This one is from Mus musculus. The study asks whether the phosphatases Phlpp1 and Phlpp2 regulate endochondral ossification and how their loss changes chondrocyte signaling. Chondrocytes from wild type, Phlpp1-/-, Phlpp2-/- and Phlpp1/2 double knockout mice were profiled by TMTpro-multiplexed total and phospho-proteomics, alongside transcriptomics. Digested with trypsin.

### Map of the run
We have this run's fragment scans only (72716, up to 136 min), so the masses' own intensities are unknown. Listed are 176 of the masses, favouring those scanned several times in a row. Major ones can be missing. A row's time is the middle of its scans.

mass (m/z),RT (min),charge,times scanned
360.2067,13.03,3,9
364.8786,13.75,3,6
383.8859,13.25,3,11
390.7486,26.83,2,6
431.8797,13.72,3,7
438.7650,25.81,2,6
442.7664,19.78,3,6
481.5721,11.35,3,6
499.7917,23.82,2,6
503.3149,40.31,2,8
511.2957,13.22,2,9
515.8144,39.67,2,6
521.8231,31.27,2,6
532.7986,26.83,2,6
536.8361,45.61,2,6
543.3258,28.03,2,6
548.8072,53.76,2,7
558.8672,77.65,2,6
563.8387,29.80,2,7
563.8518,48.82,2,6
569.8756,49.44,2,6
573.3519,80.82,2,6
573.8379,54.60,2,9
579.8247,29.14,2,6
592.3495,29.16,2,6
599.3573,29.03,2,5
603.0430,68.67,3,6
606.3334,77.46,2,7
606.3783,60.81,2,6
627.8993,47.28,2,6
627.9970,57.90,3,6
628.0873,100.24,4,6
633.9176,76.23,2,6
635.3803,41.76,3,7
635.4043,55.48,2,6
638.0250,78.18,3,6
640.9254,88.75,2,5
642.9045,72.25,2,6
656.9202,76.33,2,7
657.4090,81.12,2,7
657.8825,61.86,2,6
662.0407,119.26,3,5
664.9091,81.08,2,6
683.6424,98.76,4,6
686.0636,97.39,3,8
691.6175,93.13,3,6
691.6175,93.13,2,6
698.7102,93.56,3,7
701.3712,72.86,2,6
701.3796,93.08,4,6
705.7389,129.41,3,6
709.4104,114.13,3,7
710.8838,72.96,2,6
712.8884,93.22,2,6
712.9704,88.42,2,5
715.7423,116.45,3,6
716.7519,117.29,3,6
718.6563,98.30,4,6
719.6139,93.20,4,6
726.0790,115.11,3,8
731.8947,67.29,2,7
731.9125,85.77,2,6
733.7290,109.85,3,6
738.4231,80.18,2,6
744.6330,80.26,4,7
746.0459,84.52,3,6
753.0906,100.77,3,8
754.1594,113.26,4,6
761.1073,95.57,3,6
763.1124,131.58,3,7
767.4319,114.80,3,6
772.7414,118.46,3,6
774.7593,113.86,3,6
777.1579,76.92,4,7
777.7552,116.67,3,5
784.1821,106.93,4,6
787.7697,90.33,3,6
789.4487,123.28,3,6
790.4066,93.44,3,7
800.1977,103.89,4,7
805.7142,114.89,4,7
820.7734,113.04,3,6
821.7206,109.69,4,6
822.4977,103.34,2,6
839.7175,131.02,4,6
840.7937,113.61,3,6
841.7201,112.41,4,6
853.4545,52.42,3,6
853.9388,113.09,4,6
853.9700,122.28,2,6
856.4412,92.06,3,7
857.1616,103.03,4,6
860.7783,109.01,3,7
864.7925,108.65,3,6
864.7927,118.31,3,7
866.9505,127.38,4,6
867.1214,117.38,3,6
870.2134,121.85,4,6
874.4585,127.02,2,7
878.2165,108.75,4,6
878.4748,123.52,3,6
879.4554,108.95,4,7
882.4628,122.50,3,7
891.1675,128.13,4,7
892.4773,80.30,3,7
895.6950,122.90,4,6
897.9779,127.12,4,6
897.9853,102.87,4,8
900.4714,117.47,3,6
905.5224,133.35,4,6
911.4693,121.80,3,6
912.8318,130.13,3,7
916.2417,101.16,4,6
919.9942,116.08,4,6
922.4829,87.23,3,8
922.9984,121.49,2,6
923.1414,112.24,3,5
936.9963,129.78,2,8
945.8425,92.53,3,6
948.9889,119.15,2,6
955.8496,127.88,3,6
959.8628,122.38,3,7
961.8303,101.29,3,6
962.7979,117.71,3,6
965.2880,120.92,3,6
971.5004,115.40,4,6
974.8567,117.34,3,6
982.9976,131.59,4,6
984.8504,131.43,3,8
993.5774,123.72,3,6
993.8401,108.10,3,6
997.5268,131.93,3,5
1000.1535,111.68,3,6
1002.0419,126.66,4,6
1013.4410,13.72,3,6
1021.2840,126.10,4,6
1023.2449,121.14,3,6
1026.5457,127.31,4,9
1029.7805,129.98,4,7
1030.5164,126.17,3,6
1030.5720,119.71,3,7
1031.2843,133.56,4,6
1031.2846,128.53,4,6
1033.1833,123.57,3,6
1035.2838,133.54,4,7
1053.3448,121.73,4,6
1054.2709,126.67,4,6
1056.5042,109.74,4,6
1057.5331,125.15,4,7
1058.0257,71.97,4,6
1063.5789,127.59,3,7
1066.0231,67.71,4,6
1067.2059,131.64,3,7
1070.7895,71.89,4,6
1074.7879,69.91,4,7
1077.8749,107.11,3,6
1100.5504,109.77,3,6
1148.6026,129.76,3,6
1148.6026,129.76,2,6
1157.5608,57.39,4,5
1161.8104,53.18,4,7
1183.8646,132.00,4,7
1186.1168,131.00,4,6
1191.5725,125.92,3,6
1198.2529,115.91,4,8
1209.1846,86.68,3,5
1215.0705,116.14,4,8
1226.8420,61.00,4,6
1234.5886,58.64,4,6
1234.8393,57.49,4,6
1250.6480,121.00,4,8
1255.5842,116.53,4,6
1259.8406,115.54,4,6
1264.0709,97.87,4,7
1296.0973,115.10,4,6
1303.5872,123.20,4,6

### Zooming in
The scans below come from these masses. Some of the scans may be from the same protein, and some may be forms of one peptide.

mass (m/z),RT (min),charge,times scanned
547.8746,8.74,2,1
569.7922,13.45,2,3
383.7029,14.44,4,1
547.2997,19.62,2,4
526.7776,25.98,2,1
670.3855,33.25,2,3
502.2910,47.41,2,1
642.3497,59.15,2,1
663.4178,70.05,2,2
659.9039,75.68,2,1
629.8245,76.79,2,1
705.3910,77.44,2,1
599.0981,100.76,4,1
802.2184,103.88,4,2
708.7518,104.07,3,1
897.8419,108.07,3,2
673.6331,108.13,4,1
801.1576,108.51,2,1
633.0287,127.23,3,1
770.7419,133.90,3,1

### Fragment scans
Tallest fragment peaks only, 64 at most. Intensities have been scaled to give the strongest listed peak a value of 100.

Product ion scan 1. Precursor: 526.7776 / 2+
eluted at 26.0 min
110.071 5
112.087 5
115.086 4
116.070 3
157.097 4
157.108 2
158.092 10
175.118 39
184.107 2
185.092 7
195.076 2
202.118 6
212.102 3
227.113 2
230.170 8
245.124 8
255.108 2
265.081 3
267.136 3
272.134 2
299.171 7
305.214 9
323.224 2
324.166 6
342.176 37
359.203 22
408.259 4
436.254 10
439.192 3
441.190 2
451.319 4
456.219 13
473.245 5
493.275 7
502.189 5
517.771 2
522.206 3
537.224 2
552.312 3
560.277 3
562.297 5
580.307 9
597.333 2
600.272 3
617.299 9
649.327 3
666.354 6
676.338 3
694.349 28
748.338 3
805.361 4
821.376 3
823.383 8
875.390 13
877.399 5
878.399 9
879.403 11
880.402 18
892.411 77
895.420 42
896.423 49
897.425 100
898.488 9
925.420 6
Best candidate: [TMTpro]-MGSNPSR
Estimated confidence: 98%
From: Elongation factor G, mitochondrial (Gfm1, Q8K0D5)
Annotated peaks:
y1: 175.118
y3-17: 342.176
b4: 694.349
y3: 359.203
y4-17: 456.219
y1-17: 158.092
b1: 436.254
b3: 580.307
y6: 617.299
tag ion: 305.214
y2-17: 245.124
b2: 493.275
a4: 666.354
y4: 473.245
imm R-17: 112.087
b3-18: 562.297
a1: 408.259
a3: 552.312
y6-17: 600.272
b4-18: 676.338
y5: 560.277
precursor-18(2+): 517.771
y1-18: 157.108

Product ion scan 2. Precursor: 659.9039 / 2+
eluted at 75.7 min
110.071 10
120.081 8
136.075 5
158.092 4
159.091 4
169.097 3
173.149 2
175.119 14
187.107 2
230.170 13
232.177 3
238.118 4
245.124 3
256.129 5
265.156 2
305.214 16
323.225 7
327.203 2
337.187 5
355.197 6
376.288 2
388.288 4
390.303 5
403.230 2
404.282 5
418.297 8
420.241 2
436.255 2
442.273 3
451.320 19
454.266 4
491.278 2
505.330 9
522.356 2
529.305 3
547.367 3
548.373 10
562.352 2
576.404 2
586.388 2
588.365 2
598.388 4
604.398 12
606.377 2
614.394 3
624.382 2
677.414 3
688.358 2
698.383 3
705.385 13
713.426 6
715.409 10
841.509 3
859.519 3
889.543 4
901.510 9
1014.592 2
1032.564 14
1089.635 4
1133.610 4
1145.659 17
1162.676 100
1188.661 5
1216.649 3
Best candidate: [TMTpro]-LSVPASVVSR
Estimated confidence: 99%
From: a variant or close relative of Ankyrin repeat domain-containing protein 17 (Ankrd17, Q99NH0)
Annotated peaks:
tag ion: 305.214
y1: 175.119
b3: 604.398
y7: 715.409
y9: 901.510
b2: 505.330
b1: 418.297
int(SVPA): 355.197
a1: 390.303
int(PAS): 256.129
int(PAS-18): 238.118
y1-17: 158.092
int(PASVV): 454.266
y5-18: 529.305
b6: 859.519
y7-17: 698.383
b6-18: 841.509
y4-18: 442.273
y2-17: 245.124
b3-18: 586.388
y5-18(2+): 265.156
a3: 576.404

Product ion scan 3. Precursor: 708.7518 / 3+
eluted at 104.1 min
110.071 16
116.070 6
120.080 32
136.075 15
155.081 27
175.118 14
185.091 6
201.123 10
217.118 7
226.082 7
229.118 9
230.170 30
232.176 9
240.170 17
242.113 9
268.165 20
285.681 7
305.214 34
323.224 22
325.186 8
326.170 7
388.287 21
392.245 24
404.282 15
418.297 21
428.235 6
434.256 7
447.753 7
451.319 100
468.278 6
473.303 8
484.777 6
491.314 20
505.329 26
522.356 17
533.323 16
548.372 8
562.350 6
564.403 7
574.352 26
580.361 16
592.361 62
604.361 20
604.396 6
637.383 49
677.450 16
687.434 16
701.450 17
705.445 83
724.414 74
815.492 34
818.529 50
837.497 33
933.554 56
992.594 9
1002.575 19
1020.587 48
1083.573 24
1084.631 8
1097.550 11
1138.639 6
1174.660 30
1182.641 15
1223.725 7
Best candidate: [TMTpro]-SISIIDSPGILSGEK[TMTpro]
Estimated confidence: 99%
From: EH domain-containing protein 4 (Ehd4, Q9EQP2)
Annotated peaks:
y1: 451.319
b4: 705.445
y4: 724.414
b3: 592.361
b6: 933.554
b5: 818.529
y3: 637.383
b7: 1020.587
tag ion: 305.214
y5: 837.497
b9: 1174.660
int(PG): 155.081
b2: 505.329
b3-18: 574.352
b1: 392.245
int(PGI): 268.165
b7-18: 1002.575
b4-18: 687.434
a4: 677.450
y2: 580.361
int(IS): 201.123
int(SPG): 242.113
a7: 992.594
int(ID): 229.118
int(SP): 185.091
y2-18: 562.350
int(PGILS): 468.278

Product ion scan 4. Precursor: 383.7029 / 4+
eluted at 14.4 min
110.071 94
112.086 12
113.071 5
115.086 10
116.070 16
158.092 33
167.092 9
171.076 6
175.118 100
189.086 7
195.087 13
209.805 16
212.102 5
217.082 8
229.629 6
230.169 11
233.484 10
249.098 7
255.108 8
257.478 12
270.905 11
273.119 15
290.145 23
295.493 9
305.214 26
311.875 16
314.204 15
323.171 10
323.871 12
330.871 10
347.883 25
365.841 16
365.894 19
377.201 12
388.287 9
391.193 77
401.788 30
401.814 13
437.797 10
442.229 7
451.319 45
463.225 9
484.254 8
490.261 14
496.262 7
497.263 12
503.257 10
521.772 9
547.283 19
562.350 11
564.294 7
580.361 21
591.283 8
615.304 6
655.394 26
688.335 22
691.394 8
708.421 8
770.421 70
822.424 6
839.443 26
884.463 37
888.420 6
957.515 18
Best candidate: [TMTpro]-RGHDNTGVTDR
Estimated confidence: 99%
From: Peroxisomal ATPase PEX1 (Pex1, Q5BL07)
Annotated peaks:
y1: 175.118
imm H: 110.071
y3: 391.193
b4: 770.421
b5: 884.463
y1-17: 158.092
b3: 655.394
tag ion: 305.214
y2: 290.145
y5: 547.283
y2-17: 273.119
y4: 490.261
int(GH): 195.087
imm R-17: 112.086
b4(3+): 257.478
b4-17(2+): 377.201
int(GH-28): 167.092
b7(2+): 521.772
b5(3+): 295.493
int(TD): 217.082
b6-18(2+): 484.254
int(TD-28): 189.086

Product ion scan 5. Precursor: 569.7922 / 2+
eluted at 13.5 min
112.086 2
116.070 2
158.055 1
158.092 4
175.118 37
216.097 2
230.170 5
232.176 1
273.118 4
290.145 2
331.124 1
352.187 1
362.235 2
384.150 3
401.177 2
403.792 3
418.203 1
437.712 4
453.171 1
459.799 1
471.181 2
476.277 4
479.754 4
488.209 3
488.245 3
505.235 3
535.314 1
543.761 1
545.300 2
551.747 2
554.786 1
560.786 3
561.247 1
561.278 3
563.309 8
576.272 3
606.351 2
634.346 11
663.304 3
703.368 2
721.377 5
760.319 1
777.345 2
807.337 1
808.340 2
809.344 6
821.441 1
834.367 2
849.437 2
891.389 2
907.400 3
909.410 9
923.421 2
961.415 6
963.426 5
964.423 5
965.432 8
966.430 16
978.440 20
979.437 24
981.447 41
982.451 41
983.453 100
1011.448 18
Best candidate: [TMTpro]-GNSASQDR
Estimated confidence: 99%
From: a variant or close relative of Ankyrin repeat domain-containing protein 17 (Ankrd17, Q99NH0)
Annotated peaks:
y1: 175.118
b4: 634.346
b3: 563.309
b5: 721.377
y1-17: 158.092
y2-17: 273.118
b2: 476.277
y4: 505.235
y4-17: 488.209
precursor-18(2+): 560.786
y5: 576.272
y6: 663.304
precursor-17(2+): 561.278
y2: 290.145
b5-18: 703.368
y7: 777.345
a4: 606.351
y3-17: 401.177
imm R-17: 112.086
b6: 849.437
b3-18: 545.300
b1: 362.235
y7-17: 760.319
int(SQD): 331.124
a3: 535.314
y3: 418.203
a6: 821.441

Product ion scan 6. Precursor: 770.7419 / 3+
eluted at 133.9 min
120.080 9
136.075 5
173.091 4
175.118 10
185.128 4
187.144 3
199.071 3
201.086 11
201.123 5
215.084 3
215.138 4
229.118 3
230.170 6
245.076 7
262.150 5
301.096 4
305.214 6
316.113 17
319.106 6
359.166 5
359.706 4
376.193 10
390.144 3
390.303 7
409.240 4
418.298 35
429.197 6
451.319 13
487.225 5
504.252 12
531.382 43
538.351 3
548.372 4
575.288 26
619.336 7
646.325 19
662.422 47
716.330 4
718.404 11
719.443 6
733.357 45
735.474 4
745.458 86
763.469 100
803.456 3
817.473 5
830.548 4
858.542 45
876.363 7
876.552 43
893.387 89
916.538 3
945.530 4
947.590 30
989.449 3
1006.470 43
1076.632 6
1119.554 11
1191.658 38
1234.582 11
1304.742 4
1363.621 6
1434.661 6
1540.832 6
Best candidate: [TMTpro]-IIMTIAEDLLC[Carbamidomethyl]SAAQNSR
Estimated confidence: 99%
From: HEAT repeat-containing protein 5A (Heatr5a, Q5PRF0)
Annotated peaks:
b4: 763.469
y8: 893.387
b4-18: 745.458
b3: 662.422
b5-18: 858.542
y7: 733.357
y9: 1006.470
b2: 531.382
b5: 876.552
b8: 1191.658
b1: 418.298
b6: 947.590
y5: 575.288
y6: 646.325
int(AED): 316.113
y4: 504.252
int(AE): 201.086
y10: 1119.554
y11: 1234.582
y3: 376.193
y1: 175.118
y8-17: 876.363
a1: 390.303
int(ED): 245.076
tag ion: 305.214
y12: 1363.621
int(IAED): 429.197
y13: 1434.661
int(C[Carbamidomethyl]SA): 319.106
b7: 1076.632
int(DL-28): 201.123
y3-17: 359.166
y4-17: 487.225
y2: 262.150
b9: 1304.742
a4: 735.474
int(C[Carbamidomethyl]SA-18): 301.096
int(AE-28): 173.091
y7-17: 716.330
int(IA): 185.128
int(TI): 215.138
int(DL): 229.118
int(TI-28): 187.144
int(C[Carbamidomethyl]SAA): 390.144
y9-17: 989.449

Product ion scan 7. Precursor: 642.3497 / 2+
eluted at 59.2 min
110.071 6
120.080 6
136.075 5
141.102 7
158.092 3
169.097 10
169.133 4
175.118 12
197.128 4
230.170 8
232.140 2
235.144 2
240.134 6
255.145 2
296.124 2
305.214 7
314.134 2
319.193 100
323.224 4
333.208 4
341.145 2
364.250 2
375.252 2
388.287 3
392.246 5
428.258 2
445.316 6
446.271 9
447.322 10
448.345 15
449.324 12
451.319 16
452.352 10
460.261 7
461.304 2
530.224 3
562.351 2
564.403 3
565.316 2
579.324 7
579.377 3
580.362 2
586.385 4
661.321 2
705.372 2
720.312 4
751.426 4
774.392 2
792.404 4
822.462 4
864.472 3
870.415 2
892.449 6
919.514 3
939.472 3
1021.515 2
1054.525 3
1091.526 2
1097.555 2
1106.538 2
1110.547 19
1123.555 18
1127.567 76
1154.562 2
Best candidate: [TMTpro]-SPSESFIGR
Estimated confidence: 90%
From: Serine/threonine-protein kinase D1 (Prkd1, Q62101)
Annotated peaks:
y1: 175.118
y5: 579.324
tag ion: 305.214
y8: 892.449
imm F: 120.080
b1: 392.246
b5: 792.404
y1-17: 158.092
b6: 939.472
b4: 705.372
b5-18: 774.392
a1: 364.250
y2: 232.140
a2: 461.304

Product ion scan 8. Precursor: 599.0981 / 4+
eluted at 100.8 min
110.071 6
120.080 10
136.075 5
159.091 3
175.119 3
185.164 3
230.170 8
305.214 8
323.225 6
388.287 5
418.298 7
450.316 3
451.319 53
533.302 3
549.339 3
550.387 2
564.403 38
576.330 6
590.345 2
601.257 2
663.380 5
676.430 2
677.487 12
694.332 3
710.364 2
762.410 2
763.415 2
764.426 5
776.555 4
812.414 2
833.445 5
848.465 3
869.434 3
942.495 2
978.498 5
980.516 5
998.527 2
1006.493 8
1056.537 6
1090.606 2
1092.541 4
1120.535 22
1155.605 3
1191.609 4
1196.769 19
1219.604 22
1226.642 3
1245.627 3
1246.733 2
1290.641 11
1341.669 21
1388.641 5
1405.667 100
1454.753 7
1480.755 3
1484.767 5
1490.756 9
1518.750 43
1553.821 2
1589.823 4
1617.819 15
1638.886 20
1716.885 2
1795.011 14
Best candidate: [TMTpro]-GTM[Oxidation]TTGHNVADLVVILK[TMTpro]
Estimated confidence: 99%
From: Interleukin enhancer-binding factor 2 (Ilf2, Q9CXY6)
Annotated peaks:
b11: 1405.667
y1: 451.319
b12: 1518.750
y2: 564.403
b9: 1219.604
b8: 1120.535
b11-64: 1341.669
b13: 1617.819
y3: 677.487
b10: 1290.641
a12: 1490.756
tag ion: 305.214
b7: 1006.493
b12-64: 1454.753
imm H: 110.071
b8-64: 1056.537
b11-17: 1388.641
a7: 978.498
a13: 1589.823
a9: 1191.609
y4: 776.555
a8: 1092.541
b9-64: 1155.605
b11-18(2+): 694.332
b6: 869.434
b10-64: 1226.642
b14: 1716.885
b13-64: 1553.821
b7-64: 942.495
b5: 812.414

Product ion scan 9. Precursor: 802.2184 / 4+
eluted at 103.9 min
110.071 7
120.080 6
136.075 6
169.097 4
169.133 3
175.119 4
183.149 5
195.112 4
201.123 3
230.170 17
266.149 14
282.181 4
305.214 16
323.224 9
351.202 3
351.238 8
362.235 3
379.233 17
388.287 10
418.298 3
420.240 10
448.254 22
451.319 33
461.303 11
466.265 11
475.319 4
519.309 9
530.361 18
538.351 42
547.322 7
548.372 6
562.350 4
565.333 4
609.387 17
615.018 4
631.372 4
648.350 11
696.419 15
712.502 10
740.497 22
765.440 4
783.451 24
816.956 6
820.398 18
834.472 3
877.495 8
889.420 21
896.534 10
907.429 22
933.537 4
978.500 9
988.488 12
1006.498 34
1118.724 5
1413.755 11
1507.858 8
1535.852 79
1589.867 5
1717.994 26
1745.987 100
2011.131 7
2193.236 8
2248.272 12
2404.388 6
Best candidate: [TMTpro]-DVEGDSVPK[TMTpro]PLPPALSVISSASK[TMTpro]
Estimated confidence: 99%
From: HEAT repeat-containing protein 5A (Heatr5a, Q5PRF0)
Annotated peaks:
b11: 1745.987
b9: 1535.852
y2: 538.351
b7: 1006.498
y1: 451.319
a11: 1717.994
y5: 783.451
int(PK[TMTpro]PL): 740.497
b6: 907.429
b6-18: 889.420
int(PK[TMTpro]): 530.361
b5: 820.398
y3: 609.387
int(LPPA): 379.233
tag ion: 305.214
y4: 696.419
int(PPA): 266.149
b7-18: 988.488
int(PPALS): 466.265
b3: 648.350
y6: 896.534
b1: 420.240
b2: 519.309
a7: 978.500
a9: 1507.858
b16-18: 2193.236
b14: 2011.131
b10(2+): 816.956
int(PP): 195.112
int(PA): 169.097
y5-18: 765.440
int(PPALSV): 565.333
int(PAL): 282.181
int(LS): 201.123

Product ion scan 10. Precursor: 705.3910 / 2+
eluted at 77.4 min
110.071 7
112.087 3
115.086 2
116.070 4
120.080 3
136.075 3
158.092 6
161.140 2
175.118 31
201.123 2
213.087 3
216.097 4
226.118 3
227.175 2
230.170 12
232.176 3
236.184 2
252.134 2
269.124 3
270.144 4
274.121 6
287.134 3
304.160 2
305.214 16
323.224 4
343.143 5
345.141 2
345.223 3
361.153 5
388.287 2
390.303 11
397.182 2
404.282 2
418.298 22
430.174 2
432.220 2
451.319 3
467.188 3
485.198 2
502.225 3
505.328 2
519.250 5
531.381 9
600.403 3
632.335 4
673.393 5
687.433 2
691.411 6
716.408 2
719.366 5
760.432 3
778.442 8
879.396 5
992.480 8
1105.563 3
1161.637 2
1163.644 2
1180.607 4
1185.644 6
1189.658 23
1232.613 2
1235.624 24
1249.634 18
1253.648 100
Best candidate: [TMTpro]-LLC[Carbamidomethyl]SISQER
Estimated confidence: 99%
From: Protein C19orf12 homolog (Q8WUR0)
Annotated peaks:
y1: 175.118
b1: 418.298
tag ion: 305.214
a1: 390.303
b2: 531.381
b4: 778.442
y8: 992.480
y1-17: 158.092
b3: 691.411
y4: 519.250
int(LC[Carbamidomethyl]S): 361.153
int(LC[Carbamidomethyl]S-18): 343.143
y7: 879.396
y6: 719.366
y5: 632.335
b4-18: 760.432
y4-17: 502.225
imm R-17: 112.087
y2-17: 287.134
y2: 304.160
y3: 432.220
int(SQE): 345.141

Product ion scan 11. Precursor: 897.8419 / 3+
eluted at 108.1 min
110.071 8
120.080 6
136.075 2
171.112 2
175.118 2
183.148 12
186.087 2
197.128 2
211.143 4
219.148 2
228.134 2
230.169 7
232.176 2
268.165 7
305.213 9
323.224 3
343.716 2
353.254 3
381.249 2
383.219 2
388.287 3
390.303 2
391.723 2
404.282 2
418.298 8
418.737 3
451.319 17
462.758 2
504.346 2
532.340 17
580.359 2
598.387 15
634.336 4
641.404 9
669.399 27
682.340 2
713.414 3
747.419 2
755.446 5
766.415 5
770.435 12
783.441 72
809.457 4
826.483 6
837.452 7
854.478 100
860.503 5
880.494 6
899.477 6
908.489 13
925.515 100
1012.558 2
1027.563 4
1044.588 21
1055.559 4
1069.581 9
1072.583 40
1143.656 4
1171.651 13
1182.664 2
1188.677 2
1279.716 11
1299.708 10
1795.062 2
Best candidate: [TMTpro]-LNHNAAFVQIPIGLEGDFK[TMTpro]
Estimated confidence: 99%
From: Elongation factor G, mitochondrial (Gfm1, Q8K0D5)
Annotated peaks:
b6: 925.515
b5: 854.478
b4: 783.441
b7: 1072.583
b3: 669.399
a7: 1044.588
b2: 532.340
y1: 451.319
y2: 598.387
b8: 1171.651
b6-17: 908.489
y4: 770.435
int(IP-28): 183.148
y9: 1279.716
b9: 1299.708
y7: 1069.581
a3: 641.404
tag ion: 305.213
b1: 418.298
imm H: 110.071
int(PIG): 268.165
b5-17: 837.452
a5: 826.483
imm F: 120.080
y5: 899.477
a4: 755.446
b4-17: 766.415
int(IP): 211.143
a8: 1143.656
b7-17: 1055.559
y3: 713.414
b5-18(2+): 418.737
y8: 1182.664
int(NA): 186.087
int(VQ): 228.134
a1: 390.303
int(IG): 171.112
a2: 504.346
b4-18(2+): 383.219
int(IPIG): 381.249
y6: 1012.558

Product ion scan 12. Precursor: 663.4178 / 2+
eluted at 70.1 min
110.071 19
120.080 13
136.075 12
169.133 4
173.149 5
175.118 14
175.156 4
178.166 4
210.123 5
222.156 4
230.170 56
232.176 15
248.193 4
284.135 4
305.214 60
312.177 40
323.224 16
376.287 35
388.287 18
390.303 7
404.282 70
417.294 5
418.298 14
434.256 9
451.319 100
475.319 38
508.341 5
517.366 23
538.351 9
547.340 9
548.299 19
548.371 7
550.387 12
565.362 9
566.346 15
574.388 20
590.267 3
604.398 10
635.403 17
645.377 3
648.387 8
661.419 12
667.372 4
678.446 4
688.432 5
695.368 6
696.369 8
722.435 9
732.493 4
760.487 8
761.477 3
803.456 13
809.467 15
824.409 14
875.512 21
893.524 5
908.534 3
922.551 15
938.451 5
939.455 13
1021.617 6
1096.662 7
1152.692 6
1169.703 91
Best candidate: [TMTpro]-VLSGVDK[TMTpro]
Estimated confidence: 99%
From: Elongation factor-like GTPase 1 (Efl1, Q8C0D5)
Annotated peaks:
y1: 451.319
b1: 404.282
tag ion: 305.214
a1: 376.287
b2: 517.366
b6: 875.512
y5: 809.467
y6: 922.551
y2: 566.346
b4: 661.419
b3: 604.398
y4: 722.435
b5: 760.487
y3-17: 648.387
a5: 732.493
Probably co-isolated: [TMTpro]-ENFENLQATPSK[TMTpro] (3+), giving y2 538.351, b2 548.299, y3 635.403, b3 695.368, b4 824.409, b5 938.451

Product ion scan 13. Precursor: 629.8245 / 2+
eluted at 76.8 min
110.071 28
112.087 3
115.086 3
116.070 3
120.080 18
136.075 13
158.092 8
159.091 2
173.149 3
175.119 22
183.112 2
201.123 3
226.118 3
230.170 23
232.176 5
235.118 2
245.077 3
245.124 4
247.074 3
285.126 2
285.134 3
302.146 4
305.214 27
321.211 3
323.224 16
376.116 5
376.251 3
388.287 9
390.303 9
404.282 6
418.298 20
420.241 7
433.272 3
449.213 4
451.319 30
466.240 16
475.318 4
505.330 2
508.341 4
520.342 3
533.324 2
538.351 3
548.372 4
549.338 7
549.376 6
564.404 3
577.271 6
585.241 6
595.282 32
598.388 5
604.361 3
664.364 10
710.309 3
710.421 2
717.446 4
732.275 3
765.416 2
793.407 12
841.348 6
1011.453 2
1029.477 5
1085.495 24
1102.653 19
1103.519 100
Best candidate: [TMTpro]-IMDEFGSR
Estimated confidence: 99%
From: Tubulin--tyrosine ligase-like protein 12 (Ttll12, Q3UDE2)
Annotated peaks:
y5: 595.282
tag ion: 305.214
y1: 175.119
b1: 418.298
imm F: 120.080
y4: 466.240
b4: 793.407
b3: 664.364
a1: 390.303
y1-17: 158.092
b2: 549.338
y5-18: 577.271
y7: 841.348
int(MDE): 376.116
y2-17: 245.124
y4-17: 449.213
y3-17: 302.146
y6: 710.309
imm R-17: 112.087
a4: 765.416

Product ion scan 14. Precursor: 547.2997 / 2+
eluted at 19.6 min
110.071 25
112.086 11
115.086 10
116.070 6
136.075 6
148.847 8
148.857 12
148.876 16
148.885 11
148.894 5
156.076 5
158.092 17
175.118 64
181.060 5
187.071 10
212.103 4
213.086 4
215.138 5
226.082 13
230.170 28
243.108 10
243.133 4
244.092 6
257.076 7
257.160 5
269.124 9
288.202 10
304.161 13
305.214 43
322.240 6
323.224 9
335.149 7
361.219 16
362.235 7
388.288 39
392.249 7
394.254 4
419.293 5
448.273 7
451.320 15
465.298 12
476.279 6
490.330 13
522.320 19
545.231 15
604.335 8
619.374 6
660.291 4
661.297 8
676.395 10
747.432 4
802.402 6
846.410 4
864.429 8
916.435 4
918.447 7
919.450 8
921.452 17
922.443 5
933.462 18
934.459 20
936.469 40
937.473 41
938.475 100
Best candidate: [TMTpro]-GNQESVR
Estimated confidence: 90%
From: HEAT repeat-containing protein 5A (Heatr5a, Q5PRF0)
Annotated peaks:
y1: 175.118
tag ion: 305.214
y1-17: 158.092
y3: 361.219
imm R-17: 112.086
b3: 604.335
b1: 362.235
b2: 476.279
b5-18: 802.402
y2-17: 257.160

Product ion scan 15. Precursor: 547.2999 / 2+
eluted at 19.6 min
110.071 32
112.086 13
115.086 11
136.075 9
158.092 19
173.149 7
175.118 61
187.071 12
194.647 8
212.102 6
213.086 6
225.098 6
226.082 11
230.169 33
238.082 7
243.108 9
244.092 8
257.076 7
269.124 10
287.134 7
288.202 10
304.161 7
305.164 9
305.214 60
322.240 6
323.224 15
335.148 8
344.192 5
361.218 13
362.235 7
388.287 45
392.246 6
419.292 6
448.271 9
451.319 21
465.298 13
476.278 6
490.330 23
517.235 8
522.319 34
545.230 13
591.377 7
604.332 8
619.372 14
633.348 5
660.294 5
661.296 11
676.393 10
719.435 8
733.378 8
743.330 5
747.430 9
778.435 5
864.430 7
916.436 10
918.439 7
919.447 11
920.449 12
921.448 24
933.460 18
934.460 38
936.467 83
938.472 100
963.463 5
Same precursor as scan 14 and at about the same time. The peaks in common include that scan's b1, b2, b3, y1 and y3.
Best candidate: [TMTpro]-GNQESVR
Estimated confidence: 90%
From: HEAT repeat-containing protein 5A (Heatr5a, Q5PRF0)
Annotated peaks:
y1: 175.118
tag ion: 305.214
y1-17: 158.092
imm R-17: 112.086
y3: 361.218
b3: 604.332
b4: 733.378
b1: 362.235
b2: 476.278
y3-17: 344.192

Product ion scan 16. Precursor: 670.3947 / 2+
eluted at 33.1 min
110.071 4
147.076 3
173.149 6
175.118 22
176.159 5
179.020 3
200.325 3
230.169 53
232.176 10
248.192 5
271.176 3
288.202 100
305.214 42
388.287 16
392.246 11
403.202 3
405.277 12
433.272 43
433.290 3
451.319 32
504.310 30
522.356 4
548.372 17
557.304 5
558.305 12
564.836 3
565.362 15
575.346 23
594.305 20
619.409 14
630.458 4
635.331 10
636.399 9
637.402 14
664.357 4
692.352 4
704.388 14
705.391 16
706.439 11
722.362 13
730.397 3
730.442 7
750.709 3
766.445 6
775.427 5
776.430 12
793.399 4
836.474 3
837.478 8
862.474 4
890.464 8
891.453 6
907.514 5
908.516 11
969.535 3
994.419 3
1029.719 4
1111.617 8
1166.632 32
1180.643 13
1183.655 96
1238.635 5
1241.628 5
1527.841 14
Best candidate: [TMTpro]-QAAEANK[TMTpro]
Estimated confidence: 99%
From: Ankyrin repeat domain-containing protein 17 (Ankrd17, Q99NH0)
Annotated peaks:
b1: 433.272
tag ion: 305.214
y1: 451.319
b2: 504.310
b3: 575.346
y2: 565.362
b4: 704.388
a1: 405.277
y3: 636.399
b5: 775.427
y6: 907.514
y5: 836.474

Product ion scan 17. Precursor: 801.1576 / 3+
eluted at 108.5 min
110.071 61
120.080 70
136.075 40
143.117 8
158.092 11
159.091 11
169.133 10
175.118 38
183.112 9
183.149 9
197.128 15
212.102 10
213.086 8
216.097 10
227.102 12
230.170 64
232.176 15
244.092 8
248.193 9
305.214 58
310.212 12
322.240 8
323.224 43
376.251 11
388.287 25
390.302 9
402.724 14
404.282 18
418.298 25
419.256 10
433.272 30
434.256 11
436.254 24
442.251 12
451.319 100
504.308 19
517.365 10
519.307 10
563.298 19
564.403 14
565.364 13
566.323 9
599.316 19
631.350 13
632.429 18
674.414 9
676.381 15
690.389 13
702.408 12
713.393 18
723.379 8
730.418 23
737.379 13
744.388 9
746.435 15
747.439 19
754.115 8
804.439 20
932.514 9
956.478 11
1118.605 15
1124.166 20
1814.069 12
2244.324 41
Best candidate: [TMTpro]-QAWLENIRPVLVINK[TMTpro]
Estimated confidence: 70%
From: Elongation factor-like GTPase 1 (Efl1, Q8C0D5), if the peptide is right
Annotated peaks:
y1: 451.319
tag ion: 305.214
b1: 433.272
b2: 504.308
b3: 690.389
y2: 565.364
imm W: 159.091
b5: 932.514

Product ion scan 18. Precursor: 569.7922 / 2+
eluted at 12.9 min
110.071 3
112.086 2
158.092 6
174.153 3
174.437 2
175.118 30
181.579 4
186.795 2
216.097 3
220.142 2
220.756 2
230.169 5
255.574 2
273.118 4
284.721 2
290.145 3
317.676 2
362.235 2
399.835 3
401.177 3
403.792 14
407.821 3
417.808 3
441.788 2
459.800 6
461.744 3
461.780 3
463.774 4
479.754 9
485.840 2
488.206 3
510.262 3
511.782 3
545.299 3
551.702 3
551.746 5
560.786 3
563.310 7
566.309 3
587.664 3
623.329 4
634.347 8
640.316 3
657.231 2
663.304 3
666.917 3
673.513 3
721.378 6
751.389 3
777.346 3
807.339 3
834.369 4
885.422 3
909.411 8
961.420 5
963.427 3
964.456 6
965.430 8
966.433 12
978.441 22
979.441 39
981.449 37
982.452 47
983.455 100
Same precursor as scan 5. Recurring here: scan 5's b1, b3, b4, b5, y1, y2, y6 and y7.
Best candidate: [TMTpro]-GNSASQDR
Estimated confidence: 99%
From: a variant or close relative of Ankyrin repeat domain-containing protein 17 (Ankrd17, Q99NH0)
Annotated peaks:
y1: 175.118
b4: 634.347
b3: 563.310
b5: 721.378
b7: 964.456
y1-17: 158.092
y2-17: 273.118
precursor-18(2+): 560.786
y2: 290.145
b3-18: 545.299
y6: 663.304
y4-17: 488.206
y3-17: 401.177
y7: 777.346
b1: 362.235
imm R-17: 112.086

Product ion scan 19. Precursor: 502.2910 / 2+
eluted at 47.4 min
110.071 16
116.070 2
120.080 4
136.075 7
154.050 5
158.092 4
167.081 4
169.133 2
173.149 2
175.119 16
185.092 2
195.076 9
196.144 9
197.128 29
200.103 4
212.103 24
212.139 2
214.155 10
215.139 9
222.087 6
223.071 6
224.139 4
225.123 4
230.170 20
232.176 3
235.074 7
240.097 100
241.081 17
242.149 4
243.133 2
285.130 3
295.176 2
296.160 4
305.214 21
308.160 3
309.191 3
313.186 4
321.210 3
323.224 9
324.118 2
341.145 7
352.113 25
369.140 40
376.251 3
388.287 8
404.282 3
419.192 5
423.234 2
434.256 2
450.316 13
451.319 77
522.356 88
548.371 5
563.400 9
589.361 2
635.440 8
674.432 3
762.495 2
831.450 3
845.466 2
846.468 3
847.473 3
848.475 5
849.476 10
Best candidate: [Acetyl]-GDPGLAK[TMTpro]
Estimated confidence: 85%
From: Ubiquitin-like modifier-activating enzyme ATG7 (Atg7, Q9D906)
Annotated peaks:
y2: 522.356
y1: 451.319
b4: 369.140
tag ion: 305.214
y3: 635.440
a4: 341.145
int(GLA): 242.149

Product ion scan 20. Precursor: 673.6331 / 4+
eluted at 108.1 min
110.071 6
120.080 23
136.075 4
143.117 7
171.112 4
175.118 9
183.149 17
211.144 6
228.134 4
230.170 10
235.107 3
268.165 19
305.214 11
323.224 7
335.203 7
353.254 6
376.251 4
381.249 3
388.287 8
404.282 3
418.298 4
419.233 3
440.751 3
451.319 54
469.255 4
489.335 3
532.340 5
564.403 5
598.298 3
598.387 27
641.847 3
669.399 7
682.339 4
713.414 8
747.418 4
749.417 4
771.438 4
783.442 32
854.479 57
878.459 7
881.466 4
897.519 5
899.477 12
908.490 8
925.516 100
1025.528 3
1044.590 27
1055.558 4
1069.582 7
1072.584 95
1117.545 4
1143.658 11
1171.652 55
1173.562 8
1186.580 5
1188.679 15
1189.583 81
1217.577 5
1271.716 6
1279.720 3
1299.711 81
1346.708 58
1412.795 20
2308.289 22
Same neutral mass as scan 11, at another charge and at about the same time. Recurring here: that scan's b8, b9, y1, y2, y3, y5, y7 and y9.
Best candidate: [TMTpro]-LNHNAAFVQIPIGLEGDFK[TMTpro]
Estimated confidence: 99%
From: Elongation factor G, mitochondrial (Gfm1, Q8K0D5)
Annotated peaks:
b6: 925.516
b7: 1072.584
b9: 1299.711
b5: 854.479
b8: 1171.652
y1: 451.319
b4: 783.442
a7: 1044.590
y2: 598.387
imm F: 120.080
b10: 1412.795
int(PIG): 268.165
int(IP-28): 183.149
y5: 899.477
a8: 1143.658
tag ion: 305.214
y3: 713.414
b6-17: 908.490
b3: 669.399
y7: 1069.582
int(IG-28): 143.117
b3(2+): 335.203
a9: 1271.716
int(IP): 211.144
imm H: 110.071
a6: 897.519
b2: 532.340
int(IG): 171.112
b7-17: 1055.558
b1: 418.298
y5-18: 881.466
int(VQ): 228.134
b5-17(2+): 419.233
int(IPIG): 381.249
b9-17(2+): 641.847
y9: 1279.720
Probably co-isolated: [TMTpro]-ALMEEFFR (2+), giving y1 175.118, y3 469.255, b2 489.335, y4 598.298, b4 749.417, b5 878.459, b6 1025.528

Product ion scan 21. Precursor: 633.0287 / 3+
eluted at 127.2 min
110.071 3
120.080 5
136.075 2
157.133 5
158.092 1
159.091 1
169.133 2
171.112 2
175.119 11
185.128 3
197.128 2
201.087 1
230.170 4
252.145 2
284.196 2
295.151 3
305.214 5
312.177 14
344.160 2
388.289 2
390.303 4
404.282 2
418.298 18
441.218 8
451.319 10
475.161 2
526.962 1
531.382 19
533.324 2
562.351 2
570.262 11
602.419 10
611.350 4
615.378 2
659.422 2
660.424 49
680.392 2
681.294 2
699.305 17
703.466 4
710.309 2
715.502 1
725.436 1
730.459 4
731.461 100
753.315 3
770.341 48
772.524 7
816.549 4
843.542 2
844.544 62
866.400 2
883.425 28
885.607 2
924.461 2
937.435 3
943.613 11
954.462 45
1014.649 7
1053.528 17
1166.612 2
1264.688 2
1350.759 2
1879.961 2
Best candidate: [TMTpro]-LLEALVAIAEEEHR
Estimated confidence: 99%
From: HEAT repeat-containing protein 5A (Heatr5a, Q5PRF0)
Annotated peaks:
b4: 731.461
b5: 844.544
b3: 660.424
y6: 770.341
y8: 954.462
y7: 883.425
b2: 531.382
b1: 418.298
y5: 699.305
y9: 1053.528
y2: 312.177
y4: 570.262
b6: 943.613
y1: 175.119
y3: 441.218
b7: 1014.649
int(AL-28): 157.133
tag ion: 305.214
a5: 816.549
a1: 390.303
a4: 703.466
int(AL): 185.128
imm H: 110.071
y8-17: 937.435
y6-17: 753.315
y2-17: 295.151
y10: 1166.612
y5-18: 681.294
y7-17: 866.400
int(VA): 171.112
int(ALV): 284.196
y1-17: 158.092
int(EA): 201.087

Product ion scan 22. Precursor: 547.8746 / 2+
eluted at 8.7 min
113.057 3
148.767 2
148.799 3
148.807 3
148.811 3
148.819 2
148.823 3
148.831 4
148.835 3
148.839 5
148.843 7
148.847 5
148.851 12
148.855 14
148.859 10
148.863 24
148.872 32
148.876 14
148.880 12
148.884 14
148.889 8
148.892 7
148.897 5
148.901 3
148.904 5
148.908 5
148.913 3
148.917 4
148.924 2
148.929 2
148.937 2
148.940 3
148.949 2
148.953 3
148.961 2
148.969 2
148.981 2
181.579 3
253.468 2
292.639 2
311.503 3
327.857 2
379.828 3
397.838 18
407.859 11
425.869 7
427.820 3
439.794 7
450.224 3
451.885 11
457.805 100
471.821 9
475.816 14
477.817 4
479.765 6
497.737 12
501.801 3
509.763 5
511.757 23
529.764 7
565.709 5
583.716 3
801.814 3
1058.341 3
Best candidate: unknown

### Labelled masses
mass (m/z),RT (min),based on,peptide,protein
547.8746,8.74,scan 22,unassigned,-
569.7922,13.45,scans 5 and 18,[TMTpro]-GNSASQDR,a variant or close relative of Ankrd17
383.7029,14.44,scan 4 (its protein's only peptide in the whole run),[TMTpro]-RGHDNTGVTDR,Pex1 (rests on one peptide)
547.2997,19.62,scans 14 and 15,[TMTpro]-GNQESVR,Heatr5a
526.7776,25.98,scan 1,[TMTpro]-MGSNPSR,Gfm1
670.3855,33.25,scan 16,[TMTpro]-QAAEANK[TMTpro],Ankrd17
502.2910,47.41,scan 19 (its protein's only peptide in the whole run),[Acetyl]-GDPGLAK[TMTpro],Atg7 (rests on one peptide)
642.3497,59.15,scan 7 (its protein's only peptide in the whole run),[TMTpro]-SPSESFIGR,Prkd1 (rests on one peptide)
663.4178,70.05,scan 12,[TMTpro]-VLSGVDK[TMTpro],Efl1
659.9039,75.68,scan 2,[TMTpro]-LSVPASVVSR,a variant or close relative of Ankrd17
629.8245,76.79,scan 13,[TMTpro]-IMDEFGSR,Ttll12
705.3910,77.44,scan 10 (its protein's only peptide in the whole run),[TMTpro]-LLC[Carbamidomethyl]SISQER,Protein C19orf12 homolog (Q8WUR0) (rests on one peptide)
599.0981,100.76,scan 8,[TMTpro]-GTM[Oxidation]TTGHNVADLVVILK[TMTpro],Ilf2
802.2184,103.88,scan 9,[TMTpro]-DVEGDSVPK[TMTpro]PLPPALSVISSASK[TMTpro],Heatr5a
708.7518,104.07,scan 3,[TMTpro]-SISIIDSPGILSGEK[TMTpro],Ehd4
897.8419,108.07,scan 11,[TMTpro]-LNHNAAFVQIPIGLEGDFK[TMTpro],Gfm1
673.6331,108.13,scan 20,[TMTpro]-LNHNAAFVQIPIGLEGDFK[TMTpro],Gfm1
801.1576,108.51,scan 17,[TMTpro]-QAWLENIRPVLVINK[TMTpro] (uncertain),"Efl1, if the peptide is right"
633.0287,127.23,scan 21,[TMTpro]-LLEALVAIAEEEHR,Heatr5a
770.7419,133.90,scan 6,[TMTpro]-IIMTIAEDLLC[Carbamidomethyl]SAAQNSR,Heatr5a

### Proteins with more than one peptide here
- Scans 1, 11 and 20: 2 peptides of Elongation factor G, mitochondrial (Gfm1, Q8K0D5). These scans cover residues 180-186 and 195-213 of its 751 residues.
- Scans 2, 5, 16 and 18: 3 peptides of Ankyrin repeat domain-containing protein 17 (Ankrd17, Q99NH0) or of its close relatives.
- Scans 6, 9, 14, 15 and 21: 4 peptides of HEAT repeat-containing protein 5A (Heatr5a, Q5PRF0). These scans cover residues 532-549, 767-789, 1925-1938 and 2008-2014 of its 2038 residues.